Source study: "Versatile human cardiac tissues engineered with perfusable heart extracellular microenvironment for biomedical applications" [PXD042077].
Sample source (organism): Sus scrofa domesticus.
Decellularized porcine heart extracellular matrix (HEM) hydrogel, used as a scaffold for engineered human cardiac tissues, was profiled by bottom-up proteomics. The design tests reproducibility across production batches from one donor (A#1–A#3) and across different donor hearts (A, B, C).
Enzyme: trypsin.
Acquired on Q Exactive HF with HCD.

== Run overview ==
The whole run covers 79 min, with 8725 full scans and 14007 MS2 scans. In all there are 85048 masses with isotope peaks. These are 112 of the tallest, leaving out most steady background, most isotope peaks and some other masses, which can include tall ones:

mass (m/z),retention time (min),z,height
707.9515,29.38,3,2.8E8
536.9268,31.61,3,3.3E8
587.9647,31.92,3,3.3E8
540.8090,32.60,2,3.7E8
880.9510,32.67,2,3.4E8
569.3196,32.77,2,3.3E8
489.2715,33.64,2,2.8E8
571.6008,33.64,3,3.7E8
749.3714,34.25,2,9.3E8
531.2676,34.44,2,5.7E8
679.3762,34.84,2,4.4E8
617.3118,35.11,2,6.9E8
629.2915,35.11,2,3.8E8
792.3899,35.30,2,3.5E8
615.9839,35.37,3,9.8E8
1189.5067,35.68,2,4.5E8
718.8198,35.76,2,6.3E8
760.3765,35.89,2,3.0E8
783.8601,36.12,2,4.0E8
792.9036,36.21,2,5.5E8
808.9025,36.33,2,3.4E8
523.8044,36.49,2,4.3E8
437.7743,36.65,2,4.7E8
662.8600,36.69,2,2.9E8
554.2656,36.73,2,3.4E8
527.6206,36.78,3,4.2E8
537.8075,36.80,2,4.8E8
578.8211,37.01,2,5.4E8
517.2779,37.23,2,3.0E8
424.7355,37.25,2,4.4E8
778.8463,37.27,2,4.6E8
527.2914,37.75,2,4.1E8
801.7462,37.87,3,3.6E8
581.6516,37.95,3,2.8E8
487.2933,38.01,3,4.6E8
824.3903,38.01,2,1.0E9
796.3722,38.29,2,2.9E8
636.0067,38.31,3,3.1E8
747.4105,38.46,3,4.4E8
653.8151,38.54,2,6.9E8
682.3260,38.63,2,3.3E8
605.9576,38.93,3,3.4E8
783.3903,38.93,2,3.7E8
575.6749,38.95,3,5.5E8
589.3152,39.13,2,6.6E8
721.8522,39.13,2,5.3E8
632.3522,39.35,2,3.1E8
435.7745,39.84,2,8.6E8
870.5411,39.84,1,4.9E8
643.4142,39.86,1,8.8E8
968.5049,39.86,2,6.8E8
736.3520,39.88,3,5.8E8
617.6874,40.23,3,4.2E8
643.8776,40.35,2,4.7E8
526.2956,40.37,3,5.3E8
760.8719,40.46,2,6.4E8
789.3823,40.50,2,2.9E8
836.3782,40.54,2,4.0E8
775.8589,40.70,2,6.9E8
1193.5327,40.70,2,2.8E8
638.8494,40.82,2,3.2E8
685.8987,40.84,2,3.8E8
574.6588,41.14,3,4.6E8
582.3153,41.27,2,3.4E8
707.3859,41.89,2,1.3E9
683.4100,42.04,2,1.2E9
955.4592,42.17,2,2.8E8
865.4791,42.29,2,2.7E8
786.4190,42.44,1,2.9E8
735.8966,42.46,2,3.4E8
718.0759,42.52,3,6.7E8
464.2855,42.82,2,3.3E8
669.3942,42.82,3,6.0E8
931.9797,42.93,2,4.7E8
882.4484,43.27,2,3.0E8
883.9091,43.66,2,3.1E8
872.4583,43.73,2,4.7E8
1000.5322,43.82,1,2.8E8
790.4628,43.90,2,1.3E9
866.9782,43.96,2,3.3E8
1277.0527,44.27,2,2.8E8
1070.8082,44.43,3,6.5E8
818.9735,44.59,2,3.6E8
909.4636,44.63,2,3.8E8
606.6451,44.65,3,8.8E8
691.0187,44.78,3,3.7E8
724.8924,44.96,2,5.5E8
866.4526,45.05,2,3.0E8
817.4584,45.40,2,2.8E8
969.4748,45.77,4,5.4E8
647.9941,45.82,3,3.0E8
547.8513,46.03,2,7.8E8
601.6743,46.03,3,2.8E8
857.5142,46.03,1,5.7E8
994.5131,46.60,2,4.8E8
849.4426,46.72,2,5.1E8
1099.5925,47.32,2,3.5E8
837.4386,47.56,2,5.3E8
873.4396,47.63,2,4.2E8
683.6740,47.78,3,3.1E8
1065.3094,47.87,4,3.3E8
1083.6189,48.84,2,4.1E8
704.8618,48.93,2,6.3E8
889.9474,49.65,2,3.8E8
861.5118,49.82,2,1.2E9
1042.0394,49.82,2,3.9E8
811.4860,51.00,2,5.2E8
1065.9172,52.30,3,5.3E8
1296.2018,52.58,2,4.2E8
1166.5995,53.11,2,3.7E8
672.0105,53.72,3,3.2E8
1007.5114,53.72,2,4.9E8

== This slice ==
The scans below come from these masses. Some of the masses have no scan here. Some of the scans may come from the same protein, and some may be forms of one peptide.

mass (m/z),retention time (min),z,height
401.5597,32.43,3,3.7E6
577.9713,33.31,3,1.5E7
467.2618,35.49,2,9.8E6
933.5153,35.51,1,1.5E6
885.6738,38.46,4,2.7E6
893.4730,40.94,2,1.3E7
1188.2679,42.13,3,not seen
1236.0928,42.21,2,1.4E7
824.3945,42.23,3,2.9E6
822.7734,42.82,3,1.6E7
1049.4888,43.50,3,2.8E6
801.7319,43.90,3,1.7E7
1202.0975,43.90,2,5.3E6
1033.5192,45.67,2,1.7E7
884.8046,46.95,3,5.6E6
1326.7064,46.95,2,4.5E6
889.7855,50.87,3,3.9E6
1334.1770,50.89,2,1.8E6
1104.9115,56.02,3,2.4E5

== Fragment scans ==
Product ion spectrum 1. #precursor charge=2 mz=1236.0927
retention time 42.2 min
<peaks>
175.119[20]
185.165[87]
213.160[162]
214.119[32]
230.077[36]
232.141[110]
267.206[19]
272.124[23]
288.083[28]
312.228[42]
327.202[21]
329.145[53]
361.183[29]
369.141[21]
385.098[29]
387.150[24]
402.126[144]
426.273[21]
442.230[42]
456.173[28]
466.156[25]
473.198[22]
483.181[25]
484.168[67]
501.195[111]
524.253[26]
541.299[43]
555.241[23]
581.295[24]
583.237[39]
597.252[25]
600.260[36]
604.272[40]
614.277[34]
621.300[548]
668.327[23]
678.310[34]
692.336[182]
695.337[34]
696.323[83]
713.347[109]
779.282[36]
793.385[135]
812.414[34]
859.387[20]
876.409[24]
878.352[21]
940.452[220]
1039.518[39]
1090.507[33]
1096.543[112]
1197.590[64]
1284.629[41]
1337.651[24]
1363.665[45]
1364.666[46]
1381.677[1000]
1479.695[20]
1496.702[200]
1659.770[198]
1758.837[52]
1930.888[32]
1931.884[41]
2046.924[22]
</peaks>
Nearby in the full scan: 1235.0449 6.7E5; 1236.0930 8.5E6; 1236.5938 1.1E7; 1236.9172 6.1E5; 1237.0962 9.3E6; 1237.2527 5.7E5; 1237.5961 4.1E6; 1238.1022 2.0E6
Peak identities:
  175.119 y1 +R
  232.141 y2 +G
  361.183 y3 +E
  621.300 y5 +PY
  692.336 y6 +A
  793.385 y7 +T
  940.452 y8 +F
  1039.518 y9 +V
  1096.543 y10 +G
  1197.590 y11 +T
  1284.629 y12 +S
  1381.677 y13 +P
  1496.702 y14 +D
  1659.770 y15 +Y
  1758.837 y16 +V
  1930.888 y18 +GD
  213.160 b2 +VL
  312.228 b3 +V
  426.273 b4 +N
  541.299 b5 +D
  713.347 b7 +GD
  812.414 b8 +V
  1090.507 b10 +YD
  604.272 y5-NH3
  1363.665 y13-H2O
  581.295 b6-NH3
  695.337 b7-H2O
  696.323 b7-NH3
  185.165 a2
  214.119 int. VN
  230.077 int. ND
  272.124 int. GDV
  288.083 int. DGD
  327.202 int. LVN
  329.145 int. VND
  387.150 int. DGDV
  402.126 int. NDGD
  442.230 int. LVND
  1364.666 y13-H2O M+1
  1931.884 y18 M+1
Matches:
#1 VLVNDGDVYDPSTGVFTAPYEGR [99%]

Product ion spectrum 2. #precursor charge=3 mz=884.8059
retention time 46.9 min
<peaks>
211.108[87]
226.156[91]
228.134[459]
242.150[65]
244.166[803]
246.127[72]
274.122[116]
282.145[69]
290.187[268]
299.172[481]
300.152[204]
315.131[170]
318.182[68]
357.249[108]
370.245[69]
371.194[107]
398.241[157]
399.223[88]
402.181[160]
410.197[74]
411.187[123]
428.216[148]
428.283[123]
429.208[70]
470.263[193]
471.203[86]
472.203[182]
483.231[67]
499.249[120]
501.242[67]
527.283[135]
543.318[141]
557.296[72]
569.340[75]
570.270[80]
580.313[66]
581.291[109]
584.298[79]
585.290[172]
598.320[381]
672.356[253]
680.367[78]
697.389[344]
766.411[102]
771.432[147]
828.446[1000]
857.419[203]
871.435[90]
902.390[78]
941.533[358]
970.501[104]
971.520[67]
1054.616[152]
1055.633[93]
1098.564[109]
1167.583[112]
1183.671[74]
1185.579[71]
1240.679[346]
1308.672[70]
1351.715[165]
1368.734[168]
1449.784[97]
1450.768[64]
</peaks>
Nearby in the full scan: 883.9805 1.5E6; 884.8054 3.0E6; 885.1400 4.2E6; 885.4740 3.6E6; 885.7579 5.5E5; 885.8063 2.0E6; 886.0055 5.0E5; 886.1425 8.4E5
Peak identities:
  244.166 y2 +PK
  357.249 y3 +L
  428.283 y4 +A
  543.318 y5 +D
  672.356 y6 +E
  771.432 y7 +V
  828.446 y8 +G
  941.533 y9 +L
  1054.616 y10 +L
  1240.679 y12 +GE
  1368.734 y13 +Q
  228.134 b2 +VQ
  299.172 b3 +A
  398.241 b4 +V
  527.283 b5 +E
  598.320 b6 +A
  697.389 b7 +V
  857.419 b8 +C(+57.02)
  970.501 b9 +L
  1098.564 b10 +Q
  226.156 y2-H2O
  1351.715 y13-NH3
  1449.784 y14-H2O
  1450.768 y14-NH3
  211.108 b2-NH3
  282.145 b3-NH3
  580.313 b6-H2O
  581.291 b6-NH3
  680.367 b7-NH3
  1167.583 b11-H2O
  370.245 a4
  242.150 int. LQ
  246.127 int. C(+57.02)L-CO
  274.122 int. C(+57.02)L
  315.131 int. QGE
  371.194 int. AVEA
  399.223 int. VEAV
  402.181 int. C(+57.02)LQ
  428.216 int. QAVE
Matches:
#1 VQAVEAVC(+57.02)LQSVQGELLGVEDALPK [99%]

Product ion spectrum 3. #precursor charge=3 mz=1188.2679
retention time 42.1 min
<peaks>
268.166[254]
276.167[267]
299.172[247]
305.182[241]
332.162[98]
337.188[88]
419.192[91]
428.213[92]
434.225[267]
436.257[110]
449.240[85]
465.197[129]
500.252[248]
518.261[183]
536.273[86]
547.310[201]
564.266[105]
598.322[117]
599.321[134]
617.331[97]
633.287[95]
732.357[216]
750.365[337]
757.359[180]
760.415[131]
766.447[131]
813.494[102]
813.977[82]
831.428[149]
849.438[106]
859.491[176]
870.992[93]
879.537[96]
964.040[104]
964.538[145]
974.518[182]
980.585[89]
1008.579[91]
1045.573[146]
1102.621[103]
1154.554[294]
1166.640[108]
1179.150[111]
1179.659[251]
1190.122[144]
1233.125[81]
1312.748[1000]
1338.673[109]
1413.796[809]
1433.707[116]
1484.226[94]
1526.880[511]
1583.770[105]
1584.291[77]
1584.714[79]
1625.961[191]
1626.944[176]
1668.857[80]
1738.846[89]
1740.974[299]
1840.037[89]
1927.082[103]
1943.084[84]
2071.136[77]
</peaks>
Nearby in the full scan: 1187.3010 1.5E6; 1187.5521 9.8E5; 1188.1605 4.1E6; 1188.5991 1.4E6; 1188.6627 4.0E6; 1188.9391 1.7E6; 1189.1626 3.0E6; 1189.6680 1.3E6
Against scan 2, the neutral mass is about 910.39 Da heavier. The peaks in common include scan 2's b3 and b6. Moved by the same mass: that scan's y2 to 1154.554 (y11 here), y4 to 1338.673 (y13 here), y8 to 1738.846 (y17 here).
Peak identities:
  276.167 y2 +TR
  757.359 y7
  1154.554 y11
  1338.673 y13 +AL
  1738.846 y17
  1233.125 y24++
  1433.707 y27++ +C(+57.02)LQ
  299.172 b3 +VQA
  598.322 b6 +VEA
Matches:
#1 VQAVEAVC(+57.02)LQSVQGELLGVEDALPKGDHTAGDTR [90%]
Likely interfering peptide: VSVYSVDVITPLKDVNVIEGTK (2+), giving y3 305.182, y4 434.225, b4 449.240, b5 536.273, y5 547.310, b7 750.365, b8 849.438, y8 859.491, y9 974.518, y12 1312.748, y13 1413.796, y14 1526.880, y15 1625.961, y16 1740.974, y17 1840.037, y18 1927.082, b19 2071.136

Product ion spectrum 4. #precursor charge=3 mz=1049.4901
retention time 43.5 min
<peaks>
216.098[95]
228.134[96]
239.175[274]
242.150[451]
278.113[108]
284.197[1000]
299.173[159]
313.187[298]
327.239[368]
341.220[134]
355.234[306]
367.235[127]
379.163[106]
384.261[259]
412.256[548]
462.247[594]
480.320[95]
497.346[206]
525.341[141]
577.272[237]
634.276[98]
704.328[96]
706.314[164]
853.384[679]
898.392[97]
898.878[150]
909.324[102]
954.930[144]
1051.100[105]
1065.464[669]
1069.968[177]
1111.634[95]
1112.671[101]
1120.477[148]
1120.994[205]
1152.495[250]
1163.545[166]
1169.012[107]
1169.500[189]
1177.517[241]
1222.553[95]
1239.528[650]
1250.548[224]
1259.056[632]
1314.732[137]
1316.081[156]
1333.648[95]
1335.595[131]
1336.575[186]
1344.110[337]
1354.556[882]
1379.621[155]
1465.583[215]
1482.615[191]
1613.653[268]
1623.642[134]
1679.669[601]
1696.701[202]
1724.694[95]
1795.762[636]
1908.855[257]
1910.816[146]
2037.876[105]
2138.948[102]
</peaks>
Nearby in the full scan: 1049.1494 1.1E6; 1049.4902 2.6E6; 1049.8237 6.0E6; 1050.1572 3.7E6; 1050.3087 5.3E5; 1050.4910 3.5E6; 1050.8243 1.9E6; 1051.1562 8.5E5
Peak identities:
  462.247 y3 +TWR
  577.272 y4 +D
  706.314 y5 +E
  853.384 y6 +F
  1065.464 y8 +PD
  1152.495 y9 +S
  1239.528 y10 +S
  1354.556 y11 +D
  1482.615 y12 +Q
  1613.653 y13 +M
  284.197 b3 +AVL
  355.234 b4 +A
  412.256 b5 +G
  525.341 b6 +I
  1465.583 y12-NH3
  327.239 a4
  384.261 a5
  497.346 a6
  216.098 int. NT
  242.150 int. LAG
  278.113 int. YN
  341.220 int. VLAG
  379.163 int. YNT
Matches:
#1 AVLAGIYNTTELVM(+57.02)MQDSSPDFEDTWR [25%]
#2 AVLAGIYNTTE(+57.02)LVMMQDSSPDFEDTWR [10%]

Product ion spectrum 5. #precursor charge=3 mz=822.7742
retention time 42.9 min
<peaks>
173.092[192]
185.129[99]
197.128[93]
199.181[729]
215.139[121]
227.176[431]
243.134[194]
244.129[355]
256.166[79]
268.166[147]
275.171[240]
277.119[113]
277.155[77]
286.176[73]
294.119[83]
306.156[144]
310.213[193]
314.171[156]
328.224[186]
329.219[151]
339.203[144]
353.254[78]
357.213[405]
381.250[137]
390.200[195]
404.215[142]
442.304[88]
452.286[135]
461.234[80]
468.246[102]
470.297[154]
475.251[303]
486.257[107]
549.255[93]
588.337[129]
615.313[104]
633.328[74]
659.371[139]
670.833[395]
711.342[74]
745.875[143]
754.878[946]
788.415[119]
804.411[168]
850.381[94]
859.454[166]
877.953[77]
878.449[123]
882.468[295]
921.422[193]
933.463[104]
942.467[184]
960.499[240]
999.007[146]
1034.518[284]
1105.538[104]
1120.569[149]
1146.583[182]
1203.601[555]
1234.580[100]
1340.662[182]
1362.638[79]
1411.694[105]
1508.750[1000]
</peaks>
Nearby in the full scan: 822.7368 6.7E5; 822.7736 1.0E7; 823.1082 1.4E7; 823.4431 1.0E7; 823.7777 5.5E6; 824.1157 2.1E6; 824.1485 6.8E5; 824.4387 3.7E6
Peak identities:
  275.171 y3 +GAK
  404.215 y4 +E
  475.251 y5 +A
  588.337 y6 +I
  659.371 y7 +A
  788.415 y8 +E
  859.454 y9 +A
  960.499 y10 +T
  1146.583 y11 +W
  1203.601 y12 +G
  1340.662 y13 +H
  670.833 y13++
  1411.694 y14 +A
  1508.750 y15 +P
  754.878 y15++
  804.411 y16++ +V
  877.953 y17++ +F
  942.467 y18++ +E
  999.007 y19++ +L
  1120.569 y22++ +TAA
  227.176 b2 +IL
  328.224 b3 +T
  470.297 b5 +AA
  745.875 y15-H2O++
  933.463 y18-H2O++
  310.213 b3-H2O
  381.250 b4-H2O
  452.286 b5-H2O
  199.181 a2
  442.304 a5
  173.092 int. TA
  185.129 int. AL
  197.128 int. VP
  215.139 int. LT
  243.134 int. LE
  244.129 int. TAA
  256.166 int. AAL
  268.166 int. VPA
  277.119 int. EF
  286.176 int. LTA
  306.156 int. PAH
  314.171 int. ALE
  357.213 int. LTAA
  390.200 int. LEF
  549.255 int. PAHGW
  878.449 y17++ M+1
Matches:
#1 ILTAALEFVPAHGWTAEAIAEGAK [99%]

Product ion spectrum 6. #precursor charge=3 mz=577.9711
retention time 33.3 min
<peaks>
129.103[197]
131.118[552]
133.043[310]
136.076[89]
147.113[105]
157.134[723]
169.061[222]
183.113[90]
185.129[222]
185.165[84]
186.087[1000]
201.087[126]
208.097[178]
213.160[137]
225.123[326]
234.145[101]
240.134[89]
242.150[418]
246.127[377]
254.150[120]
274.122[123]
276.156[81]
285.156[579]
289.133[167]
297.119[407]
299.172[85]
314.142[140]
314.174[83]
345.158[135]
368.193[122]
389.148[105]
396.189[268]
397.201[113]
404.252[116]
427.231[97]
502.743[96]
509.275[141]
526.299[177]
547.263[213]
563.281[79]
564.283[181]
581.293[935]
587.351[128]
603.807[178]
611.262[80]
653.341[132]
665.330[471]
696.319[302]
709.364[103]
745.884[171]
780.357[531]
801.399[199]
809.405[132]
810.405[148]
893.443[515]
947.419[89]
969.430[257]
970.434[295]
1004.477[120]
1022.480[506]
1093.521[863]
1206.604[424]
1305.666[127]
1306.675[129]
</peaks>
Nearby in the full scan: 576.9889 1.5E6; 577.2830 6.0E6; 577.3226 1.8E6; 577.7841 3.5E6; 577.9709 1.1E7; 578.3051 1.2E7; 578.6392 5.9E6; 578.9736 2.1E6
Peak identities:
  147.113 y1 +K
  276.156 y2 +E
  404.252 y3 +K
  564.283 y4 +C(+57.02)
  665.330 y5 +T
  780.357 y6 +D
  893.443 y7 +L
  1022.480 y8 +E
  1093.521 y9 +A
  547.263 y9++
  1206.604 y10 +L
  603.807 y10++
  1305.666 y11 +V
  653.341 y11++
  745.884 y13++ +GQ
  242.150 b2 +LQ
  299.172 b3 +G
  427.231 b4 +Q
  526.299 b5 +V
  129.103 y1-H2O
  1004.477 y8-H2O
  502.743 y8-H2O++
  801.399 y14-NH3++
  225.123 b2-NH3
  509.275 b5-NH3
  285.156 int. GQV
  314.174 int. LAE
  133.043 imm C(cam)
  1306.675 y11 M+1
Matches:
#1 LQGQVLAELDTC(+57.02)KEK [99%]

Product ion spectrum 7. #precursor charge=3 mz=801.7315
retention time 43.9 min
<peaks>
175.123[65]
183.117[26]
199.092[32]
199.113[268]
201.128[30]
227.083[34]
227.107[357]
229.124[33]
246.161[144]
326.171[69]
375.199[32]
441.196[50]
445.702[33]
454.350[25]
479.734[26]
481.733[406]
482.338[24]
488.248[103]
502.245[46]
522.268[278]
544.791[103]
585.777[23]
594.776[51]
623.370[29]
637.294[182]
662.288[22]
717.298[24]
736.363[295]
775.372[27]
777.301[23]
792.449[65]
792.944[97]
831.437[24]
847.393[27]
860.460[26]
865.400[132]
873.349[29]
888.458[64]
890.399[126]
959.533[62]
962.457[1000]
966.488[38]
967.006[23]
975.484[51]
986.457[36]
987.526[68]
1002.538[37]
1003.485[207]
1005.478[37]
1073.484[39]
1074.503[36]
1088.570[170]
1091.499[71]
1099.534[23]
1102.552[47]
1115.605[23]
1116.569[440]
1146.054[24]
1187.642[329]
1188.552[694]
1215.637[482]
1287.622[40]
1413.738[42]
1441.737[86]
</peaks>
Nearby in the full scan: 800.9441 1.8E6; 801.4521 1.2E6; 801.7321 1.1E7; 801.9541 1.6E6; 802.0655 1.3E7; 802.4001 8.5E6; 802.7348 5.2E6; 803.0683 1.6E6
Peak identities:
  375.199 y3 +EAR
  522.268 y4 +F
  637.294 y5 +D
  736.363 y6 +V
  865.400 y7 +E
  962.457 y8 +P
  481.733 y8++
  1091.499 y9 +E
  1188.552 y10 +P
  594.776 y10++
  1287.622 y11 +V
  966.488 y16++
  890.399 b7
  445.702 b7++
  1003.485 b8 +L
  502.245 b8++
  1116.569 b9 +L
  1215.637 b10 +V
  1441.737 b12 +PE
  847.393 y7-H2O
  1073.484 y9-H2O
  585.777 y10-H2O++
  986.457 b8-NH3
  1099.534 b9-NH3
  975.484 a8
  1088.570 a9
  1187.642 a10
  1413.738 a12
  326.171 int. VPE
  441.196 int. PEVD
Matches:
#1 LDNEFDRLLVPEPEVDFEAR [95%]

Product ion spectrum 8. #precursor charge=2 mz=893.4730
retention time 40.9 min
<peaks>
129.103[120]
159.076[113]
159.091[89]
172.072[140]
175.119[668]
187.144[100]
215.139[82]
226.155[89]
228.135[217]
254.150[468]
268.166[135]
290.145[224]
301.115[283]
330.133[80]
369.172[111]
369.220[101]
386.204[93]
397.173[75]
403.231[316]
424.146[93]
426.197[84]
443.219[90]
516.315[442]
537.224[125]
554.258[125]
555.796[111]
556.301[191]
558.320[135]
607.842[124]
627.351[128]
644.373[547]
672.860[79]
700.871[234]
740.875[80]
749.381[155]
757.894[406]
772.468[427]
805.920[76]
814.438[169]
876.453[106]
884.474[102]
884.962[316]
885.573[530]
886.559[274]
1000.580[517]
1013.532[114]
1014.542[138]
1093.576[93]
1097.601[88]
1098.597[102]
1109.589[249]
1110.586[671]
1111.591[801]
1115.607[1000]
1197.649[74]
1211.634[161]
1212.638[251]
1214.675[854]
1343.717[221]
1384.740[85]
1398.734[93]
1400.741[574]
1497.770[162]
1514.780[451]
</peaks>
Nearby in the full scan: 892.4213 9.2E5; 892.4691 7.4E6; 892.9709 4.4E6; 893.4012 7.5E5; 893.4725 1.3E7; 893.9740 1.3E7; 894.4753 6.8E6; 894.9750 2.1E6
Peak identities:
  175.119 y1 +R
  290.145 y2 +D
  403.231 y3 +L
  516.315 y4 +L
  644.373 y5 +Q
  772.468 y6 +K
  1000.580 y8 +DL
  1115.607 y9 +D
  1214.675 y10 +V
  607.842 y10++
  1343.717 y11 +E
  1400.741 y12 +G
  700.871 y12++
  1514.780 y13 +N
  757.894 y13++
  814.438 y14++ +I
  159.076 b2 +GT
  386.204 b4 +IN
  627.351 y5-NH3
  1097.601 y9-H2O
  1197.649 y10-NH3
  749.381 y13-NH3++
  805.920 y14-NH3++
  254.150 b3-H2O
  426.197 b5-NH3
  554.258 b6-H2O
  884.474 precursor-H2O++
  884.962 precursor-NH3++
  172.072 int. NG
  187.144 int. TI-CO
  215.139 int. TI
  228.135 int. IN
  301.115 int. NGE
  1098.597 y9-H2O M+1
Matches:
#1 GTINGEVDDLKQLLDR [99%]

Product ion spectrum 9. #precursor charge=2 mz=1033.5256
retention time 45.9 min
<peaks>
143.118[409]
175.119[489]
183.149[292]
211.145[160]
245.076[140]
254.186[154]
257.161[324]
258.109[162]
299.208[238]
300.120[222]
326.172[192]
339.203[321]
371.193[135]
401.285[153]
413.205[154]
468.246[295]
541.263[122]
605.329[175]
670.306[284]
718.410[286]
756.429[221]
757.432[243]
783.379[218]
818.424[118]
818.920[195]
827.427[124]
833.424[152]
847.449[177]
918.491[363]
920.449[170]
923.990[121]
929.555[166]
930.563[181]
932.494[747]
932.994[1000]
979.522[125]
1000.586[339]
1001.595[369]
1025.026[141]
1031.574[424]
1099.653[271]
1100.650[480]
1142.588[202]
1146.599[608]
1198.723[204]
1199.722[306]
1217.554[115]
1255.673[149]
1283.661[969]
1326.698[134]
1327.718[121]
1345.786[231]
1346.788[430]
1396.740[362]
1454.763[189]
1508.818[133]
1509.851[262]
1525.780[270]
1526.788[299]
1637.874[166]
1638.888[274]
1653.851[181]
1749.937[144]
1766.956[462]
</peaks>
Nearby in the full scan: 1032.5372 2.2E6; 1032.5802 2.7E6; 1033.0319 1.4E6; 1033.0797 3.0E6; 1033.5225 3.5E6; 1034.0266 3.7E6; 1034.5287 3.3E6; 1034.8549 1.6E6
Peak identities:
  175.119 y1 +R
  605.329 y5
  718.410 y6 +I
  847.449 y7 +E
  918.491 y8 +A
  1031.574 y9 +L
  1146.599 y10 +D
  1283.661 y11 +H
  1396.740 y12 +L
  1525.780 y13 +E
  1653.851 y14 +Q
  827.427 y14++
  932.494 y16++ +PI
  300.120 b3 +SDP
  413.205 b4 +I
  541.263 b5 +Q
  670.306 b6 +E
  920.449 b8 +LH
  818.424 y14-H2O++
  818.920 y14-NH3++
  923.990 y16-NH3++
  183.149 int. PI-CO
  211.145 int. PI
  258.109 int. QE
  326.172 int. DPI
  339.203 int. PIQ
  371.193 int. IQE
  468.246 int. PIQE
  932.994 y16++ M+1
  1526.788 y13 M+1
Matches:
#1 SDPIQELHDLAEITTLDR [99%]

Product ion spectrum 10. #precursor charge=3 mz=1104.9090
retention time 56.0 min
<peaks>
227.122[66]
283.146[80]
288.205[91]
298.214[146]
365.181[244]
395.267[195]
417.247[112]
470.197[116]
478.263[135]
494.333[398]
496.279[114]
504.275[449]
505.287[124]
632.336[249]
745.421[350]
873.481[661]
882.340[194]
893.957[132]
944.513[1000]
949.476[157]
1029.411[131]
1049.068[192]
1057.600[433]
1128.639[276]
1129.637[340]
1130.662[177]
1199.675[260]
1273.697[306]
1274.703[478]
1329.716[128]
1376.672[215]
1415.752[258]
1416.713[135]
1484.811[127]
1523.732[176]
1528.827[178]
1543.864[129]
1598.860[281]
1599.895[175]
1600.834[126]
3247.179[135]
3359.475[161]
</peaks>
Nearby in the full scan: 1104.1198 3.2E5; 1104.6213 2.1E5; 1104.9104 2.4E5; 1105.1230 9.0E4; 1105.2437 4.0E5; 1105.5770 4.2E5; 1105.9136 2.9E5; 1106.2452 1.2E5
Peak identities:
  417.247 y3 +LER
  504.275 y4 +S
  632.336 y5 +Q
  745.421 y6 +L
  873.481 y7 +Q
  944.513 y8 +A
  1057.600 y9 +L
  1128.639 y10 +A
  1199.675 y11 +A
  1415.752 y13 +SE
  1528.827 y14 +L
  298.214 b3 +ALL
  395.267 b4 +P
  494.333 b5 +V
  1129.637 y10 M+1
Matches:
#1 ALLPVPDQEGPEEFYVLSEAALAQLQSLER [90%]

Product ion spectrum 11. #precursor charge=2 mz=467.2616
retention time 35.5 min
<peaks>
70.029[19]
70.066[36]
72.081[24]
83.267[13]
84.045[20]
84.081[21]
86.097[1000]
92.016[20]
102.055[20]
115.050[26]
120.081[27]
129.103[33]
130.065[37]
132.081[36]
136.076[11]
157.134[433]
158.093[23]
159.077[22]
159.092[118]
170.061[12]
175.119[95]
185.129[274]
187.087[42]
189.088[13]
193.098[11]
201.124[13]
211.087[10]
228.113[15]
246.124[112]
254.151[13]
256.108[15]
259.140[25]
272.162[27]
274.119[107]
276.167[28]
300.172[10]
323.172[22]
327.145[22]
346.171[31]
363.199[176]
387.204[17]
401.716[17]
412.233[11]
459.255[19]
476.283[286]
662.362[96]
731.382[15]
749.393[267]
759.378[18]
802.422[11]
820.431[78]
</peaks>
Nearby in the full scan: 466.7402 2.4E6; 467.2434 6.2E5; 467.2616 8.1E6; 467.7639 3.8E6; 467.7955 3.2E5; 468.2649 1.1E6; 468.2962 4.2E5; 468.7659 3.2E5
Peak identities:
  175.119 y1 +R
  276.167 y2 +T
  363.199 y3 +S
  476.283 y4 +L
  662.362 y5 +W
  749.393 y6 +S
  820.431 y7 +A
  185.129 b2 +LA
  272.162 b3 +S
  158.093 y1-NH3
  259.140 y2-NH3
  346.171 y3-NH3
  459.255 y4-NH3
  323.172 y5-NH3++
  731.382 y6-H2O
  802.422 y7-H2O
  401.716 y7-H2O++
  254.151 b3-H2O
  157.134 a2
  159.077 int. AS
  189.088 int. ST
  201.124 int. LS
  246.124 int. SW-CO
  256.108 int. SW-H2O
  274.119 int. SW
  300.172 int. WL
  387.204 int. SWL
  86.097 imm L/I
  159.092 imm W
Matches:
#1 LASWLSTR [99%]

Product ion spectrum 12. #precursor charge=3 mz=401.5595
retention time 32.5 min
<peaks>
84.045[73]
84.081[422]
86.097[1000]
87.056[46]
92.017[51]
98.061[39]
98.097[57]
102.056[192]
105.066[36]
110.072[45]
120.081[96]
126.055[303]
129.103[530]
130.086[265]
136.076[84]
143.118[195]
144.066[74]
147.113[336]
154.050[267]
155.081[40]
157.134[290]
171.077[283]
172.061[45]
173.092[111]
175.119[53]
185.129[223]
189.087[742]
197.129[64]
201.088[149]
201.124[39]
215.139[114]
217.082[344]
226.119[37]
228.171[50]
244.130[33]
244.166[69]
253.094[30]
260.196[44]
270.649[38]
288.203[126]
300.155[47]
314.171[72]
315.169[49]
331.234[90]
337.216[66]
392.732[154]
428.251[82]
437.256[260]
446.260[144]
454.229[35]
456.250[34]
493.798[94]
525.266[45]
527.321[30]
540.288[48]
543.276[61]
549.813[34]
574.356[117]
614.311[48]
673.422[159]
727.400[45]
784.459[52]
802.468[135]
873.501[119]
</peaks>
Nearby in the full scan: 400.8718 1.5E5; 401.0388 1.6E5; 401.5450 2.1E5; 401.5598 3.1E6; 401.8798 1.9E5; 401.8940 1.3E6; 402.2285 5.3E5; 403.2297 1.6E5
Peak identities:
  147.113 y1 +K
  260.196 y2 +L
  331.234 y3 +A
  446.260 y4 +D
  574.356 y5 +K
  673.422 y6 +V
  337.216 y6++
  802.468 y7 +E
  873.501 y8 +A
  437.256 y8++
  493.798 y9++ +L
  217.082 b2 +SE
  129.103 y1-H2O
  130.086 y1-NH3
  428.251 y4-H2O
  784.459 y7-H2O
  392.732 y7-H2O++
  189.087 a2
  157.134 int. LA-CO
  173.092 int. AE-CO
  185.129 int. LA
  201.088 int. AE
  228.171 int. VK
  244.130 int. KD
  300.155 int. AEV
  314.171 int. ELA
  315.169 int. KDA
  84.045 imm E-H2O
  84.081 imm K-NH3
  86.097 imm L/I
  102.056 imm E
Matches:
#1 SELAEVKDALK [99%]

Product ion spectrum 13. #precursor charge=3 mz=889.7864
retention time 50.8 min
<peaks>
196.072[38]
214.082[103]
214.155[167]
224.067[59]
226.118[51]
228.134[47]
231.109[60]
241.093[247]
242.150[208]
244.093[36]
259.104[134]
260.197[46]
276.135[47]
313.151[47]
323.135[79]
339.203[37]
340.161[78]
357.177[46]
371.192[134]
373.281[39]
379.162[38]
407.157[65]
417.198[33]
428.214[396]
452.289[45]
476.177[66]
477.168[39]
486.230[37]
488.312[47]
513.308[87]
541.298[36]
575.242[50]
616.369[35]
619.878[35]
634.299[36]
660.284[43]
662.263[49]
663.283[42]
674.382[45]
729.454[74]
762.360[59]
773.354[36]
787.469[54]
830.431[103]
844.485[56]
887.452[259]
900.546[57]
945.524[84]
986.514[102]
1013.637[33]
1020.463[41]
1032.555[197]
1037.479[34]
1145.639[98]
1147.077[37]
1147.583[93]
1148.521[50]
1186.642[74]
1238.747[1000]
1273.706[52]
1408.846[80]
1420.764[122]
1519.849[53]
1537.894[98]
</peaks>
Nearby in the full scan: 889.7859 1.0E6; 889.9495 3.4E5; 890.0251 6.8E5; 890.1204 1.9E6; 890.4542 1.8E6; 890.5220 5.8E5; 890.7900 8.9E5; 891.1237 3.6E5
Peak identities:
  260.197 y2 +IK
  373.281 y3 +L
  488.312 y4 +D
  616.369 y5 +Q
  729.454 y6 +L
  844.485 y7 +D
  945.524 y8 +T
  1032.555 y9 +S
  1145.639 y10 +I
  1273.706 y11 +Q
  1420.764 y12 +F
  1519.849 y13 +V
  259.104 b2 +(+57.02)-NS
  486.230 b4 +VQ
  1148.521 b9
  1147.077 y19-NH3++
  241.093 b2-H2O
  340.161 b3-H2O
  231.109 a2
  357.177 int. DLQ
  417.198 int. ISTD
  1147.583 y19-NH3++ M+1
Matches:
#1 (+57.02)-NSVQQFYSHVFQISTDLQDLIK [75%]

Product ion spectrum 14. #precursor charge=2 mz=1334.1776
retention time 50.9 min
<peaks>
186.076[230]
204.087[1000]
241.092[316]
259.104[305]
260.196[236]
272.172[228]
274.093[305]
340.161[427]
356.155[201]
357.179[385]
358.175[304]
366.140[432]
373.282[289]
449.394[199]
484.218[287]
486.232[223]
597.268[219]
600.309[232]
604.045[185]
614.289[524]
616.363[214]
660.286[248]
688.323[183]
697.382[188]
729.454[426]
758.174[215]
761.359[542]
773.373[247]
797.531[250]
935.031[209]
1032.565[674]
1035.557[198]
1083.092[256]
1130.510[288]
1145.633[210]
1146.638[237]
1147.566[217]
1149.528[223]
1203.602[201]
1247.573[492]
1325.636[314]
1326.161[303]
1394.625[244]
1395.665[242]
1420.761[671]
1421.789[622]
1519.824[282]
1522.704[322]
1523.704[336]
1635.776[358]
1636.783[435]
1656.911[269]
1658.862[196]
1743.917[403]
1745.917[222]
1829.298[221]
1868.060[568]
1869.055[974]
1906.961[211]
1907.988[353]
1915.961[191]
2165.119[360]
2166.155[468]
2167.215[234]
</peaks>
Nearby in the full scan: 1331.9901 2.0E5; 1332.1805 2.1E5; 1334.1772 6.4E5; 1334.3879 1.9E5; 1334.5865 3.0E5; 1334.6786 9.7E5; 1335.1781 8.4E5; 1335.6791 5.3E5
Peak identities:
  260.196 y2 +IK
  373.282 y3 +L
  616.363 y5 +QD
  729.454 y6 +L
  1032.565 y9 +STD
  1145.633 y10 +I
  1420.761 y12 +FQ
  1519.824 y13 +V
  1656.911 y14 +H
  1743.917 y15 +S
  1906.961 y16 +Y
  259.104 b2 +(+57.02)-NS
  358.175 b3 +V
  486.232 b4 +Q
  614.289 b5 +Q
  761.359 b6 +F
  1247.573 b10
  1394.625 b11 +F
  1522.704 b12 +Q
  1635.776 b13 +I
  2165.119 y18-NH3
  241.092 b2-H2O
  340.161 b3-H2O
  597.268 b5-NH3
  1130.510 b9-H2O
  1325.636 precursor-NH3++
  357.179 int. DLQ
  1146.638 y10 M+1
  1523.704 b12 M+1
  1636.783 b13 M+1
Matches:
#1 (+57.02)-NSVQQFYSHVFQISTDLQDLIK [70%]

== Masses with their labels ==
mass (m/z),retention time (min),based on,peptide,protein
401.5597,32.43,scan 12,SELAEVKDALK,EMILIN2
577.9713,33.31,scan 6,LQGQVLAELDTC(+57.02)KEK,EMILIN2
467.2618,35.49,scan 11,LASWLSTR,EMILIN2
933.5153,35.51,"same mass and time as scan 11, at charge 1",LASWLSTR,EMILIN2
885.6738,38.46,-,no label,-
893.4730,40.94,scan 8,GTINGEVDDLKQLLDR,EMILIN2
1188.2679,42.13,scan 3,VQAVEAVC(+57.02)LQSVQGELLGVEDALPKGDHTAGDTR,EMILIN2
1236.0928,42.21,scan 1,VLVNDGDVYDPSTGVFTAPYEGR,EMILIN2
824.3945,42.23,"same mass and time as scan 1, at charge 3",VLVNDGDVYDPSTGVFTAPYEGR,EMILIN2
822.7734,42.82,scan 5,ILTAALEFVPAHGWTAEAIAEGAK,Ubiquinone biosynthesis protein (A0A8D1WYD6)
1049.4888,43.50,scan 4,AVLAGIYNTTELVM(+57.02)MQDSSPDFEDTWR (only a guess),"Ubiquinone biosynthesis protein (A0A8D1WYD6), if the peptide is right"
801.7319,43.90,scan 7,LDNEFDRLLVPEPEVDFEAR,EMILIN2
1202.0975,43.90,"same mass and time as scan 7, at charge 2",LDNEFDRLLVPEPEVDFEAR,EMILIN2
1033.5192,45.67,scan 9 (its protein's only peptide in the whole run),SDPIQELHDLAEITTLDR,ERP44 (rests on one peptide)
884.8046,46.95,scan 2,VQAVEAVC(+57.02)LQSVQGELLGVEDALPK,EMILIN2
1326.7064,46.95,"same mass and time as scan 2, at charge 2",VQAVEAVC(+57.02)LQSVQGELLGVEDALPK,EMILIN2
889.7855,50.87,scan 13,(+57.02)-NSVQQFYSHVFQISTDLQDLIK (uncertain),"EMILIN2, if the peptide is right"
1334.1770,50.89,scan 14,(+57.02)-NSVQQFYSHVFQISTDLQDLIK (uncertain),"EMILIN2, if the peptide is right"
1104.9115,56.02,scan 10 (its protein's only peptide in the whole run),ALLPVPDQEGPEEFYVLSEAALAQLQSLER,UBXN6 (rests on one peptide)

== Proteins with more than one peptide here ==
- Scans 1, 2, 3, 6, 7, 8, 11 and 12: 8 peptides of EMILIN-2 (EMILIN2, A0A8D0YT50). These scans cover residues 224-231, 266-276, 432-451, 479-494, 547-580, 677-691 and 954-976 of its 1078 residues. Scans 13 and 14 may belong here too.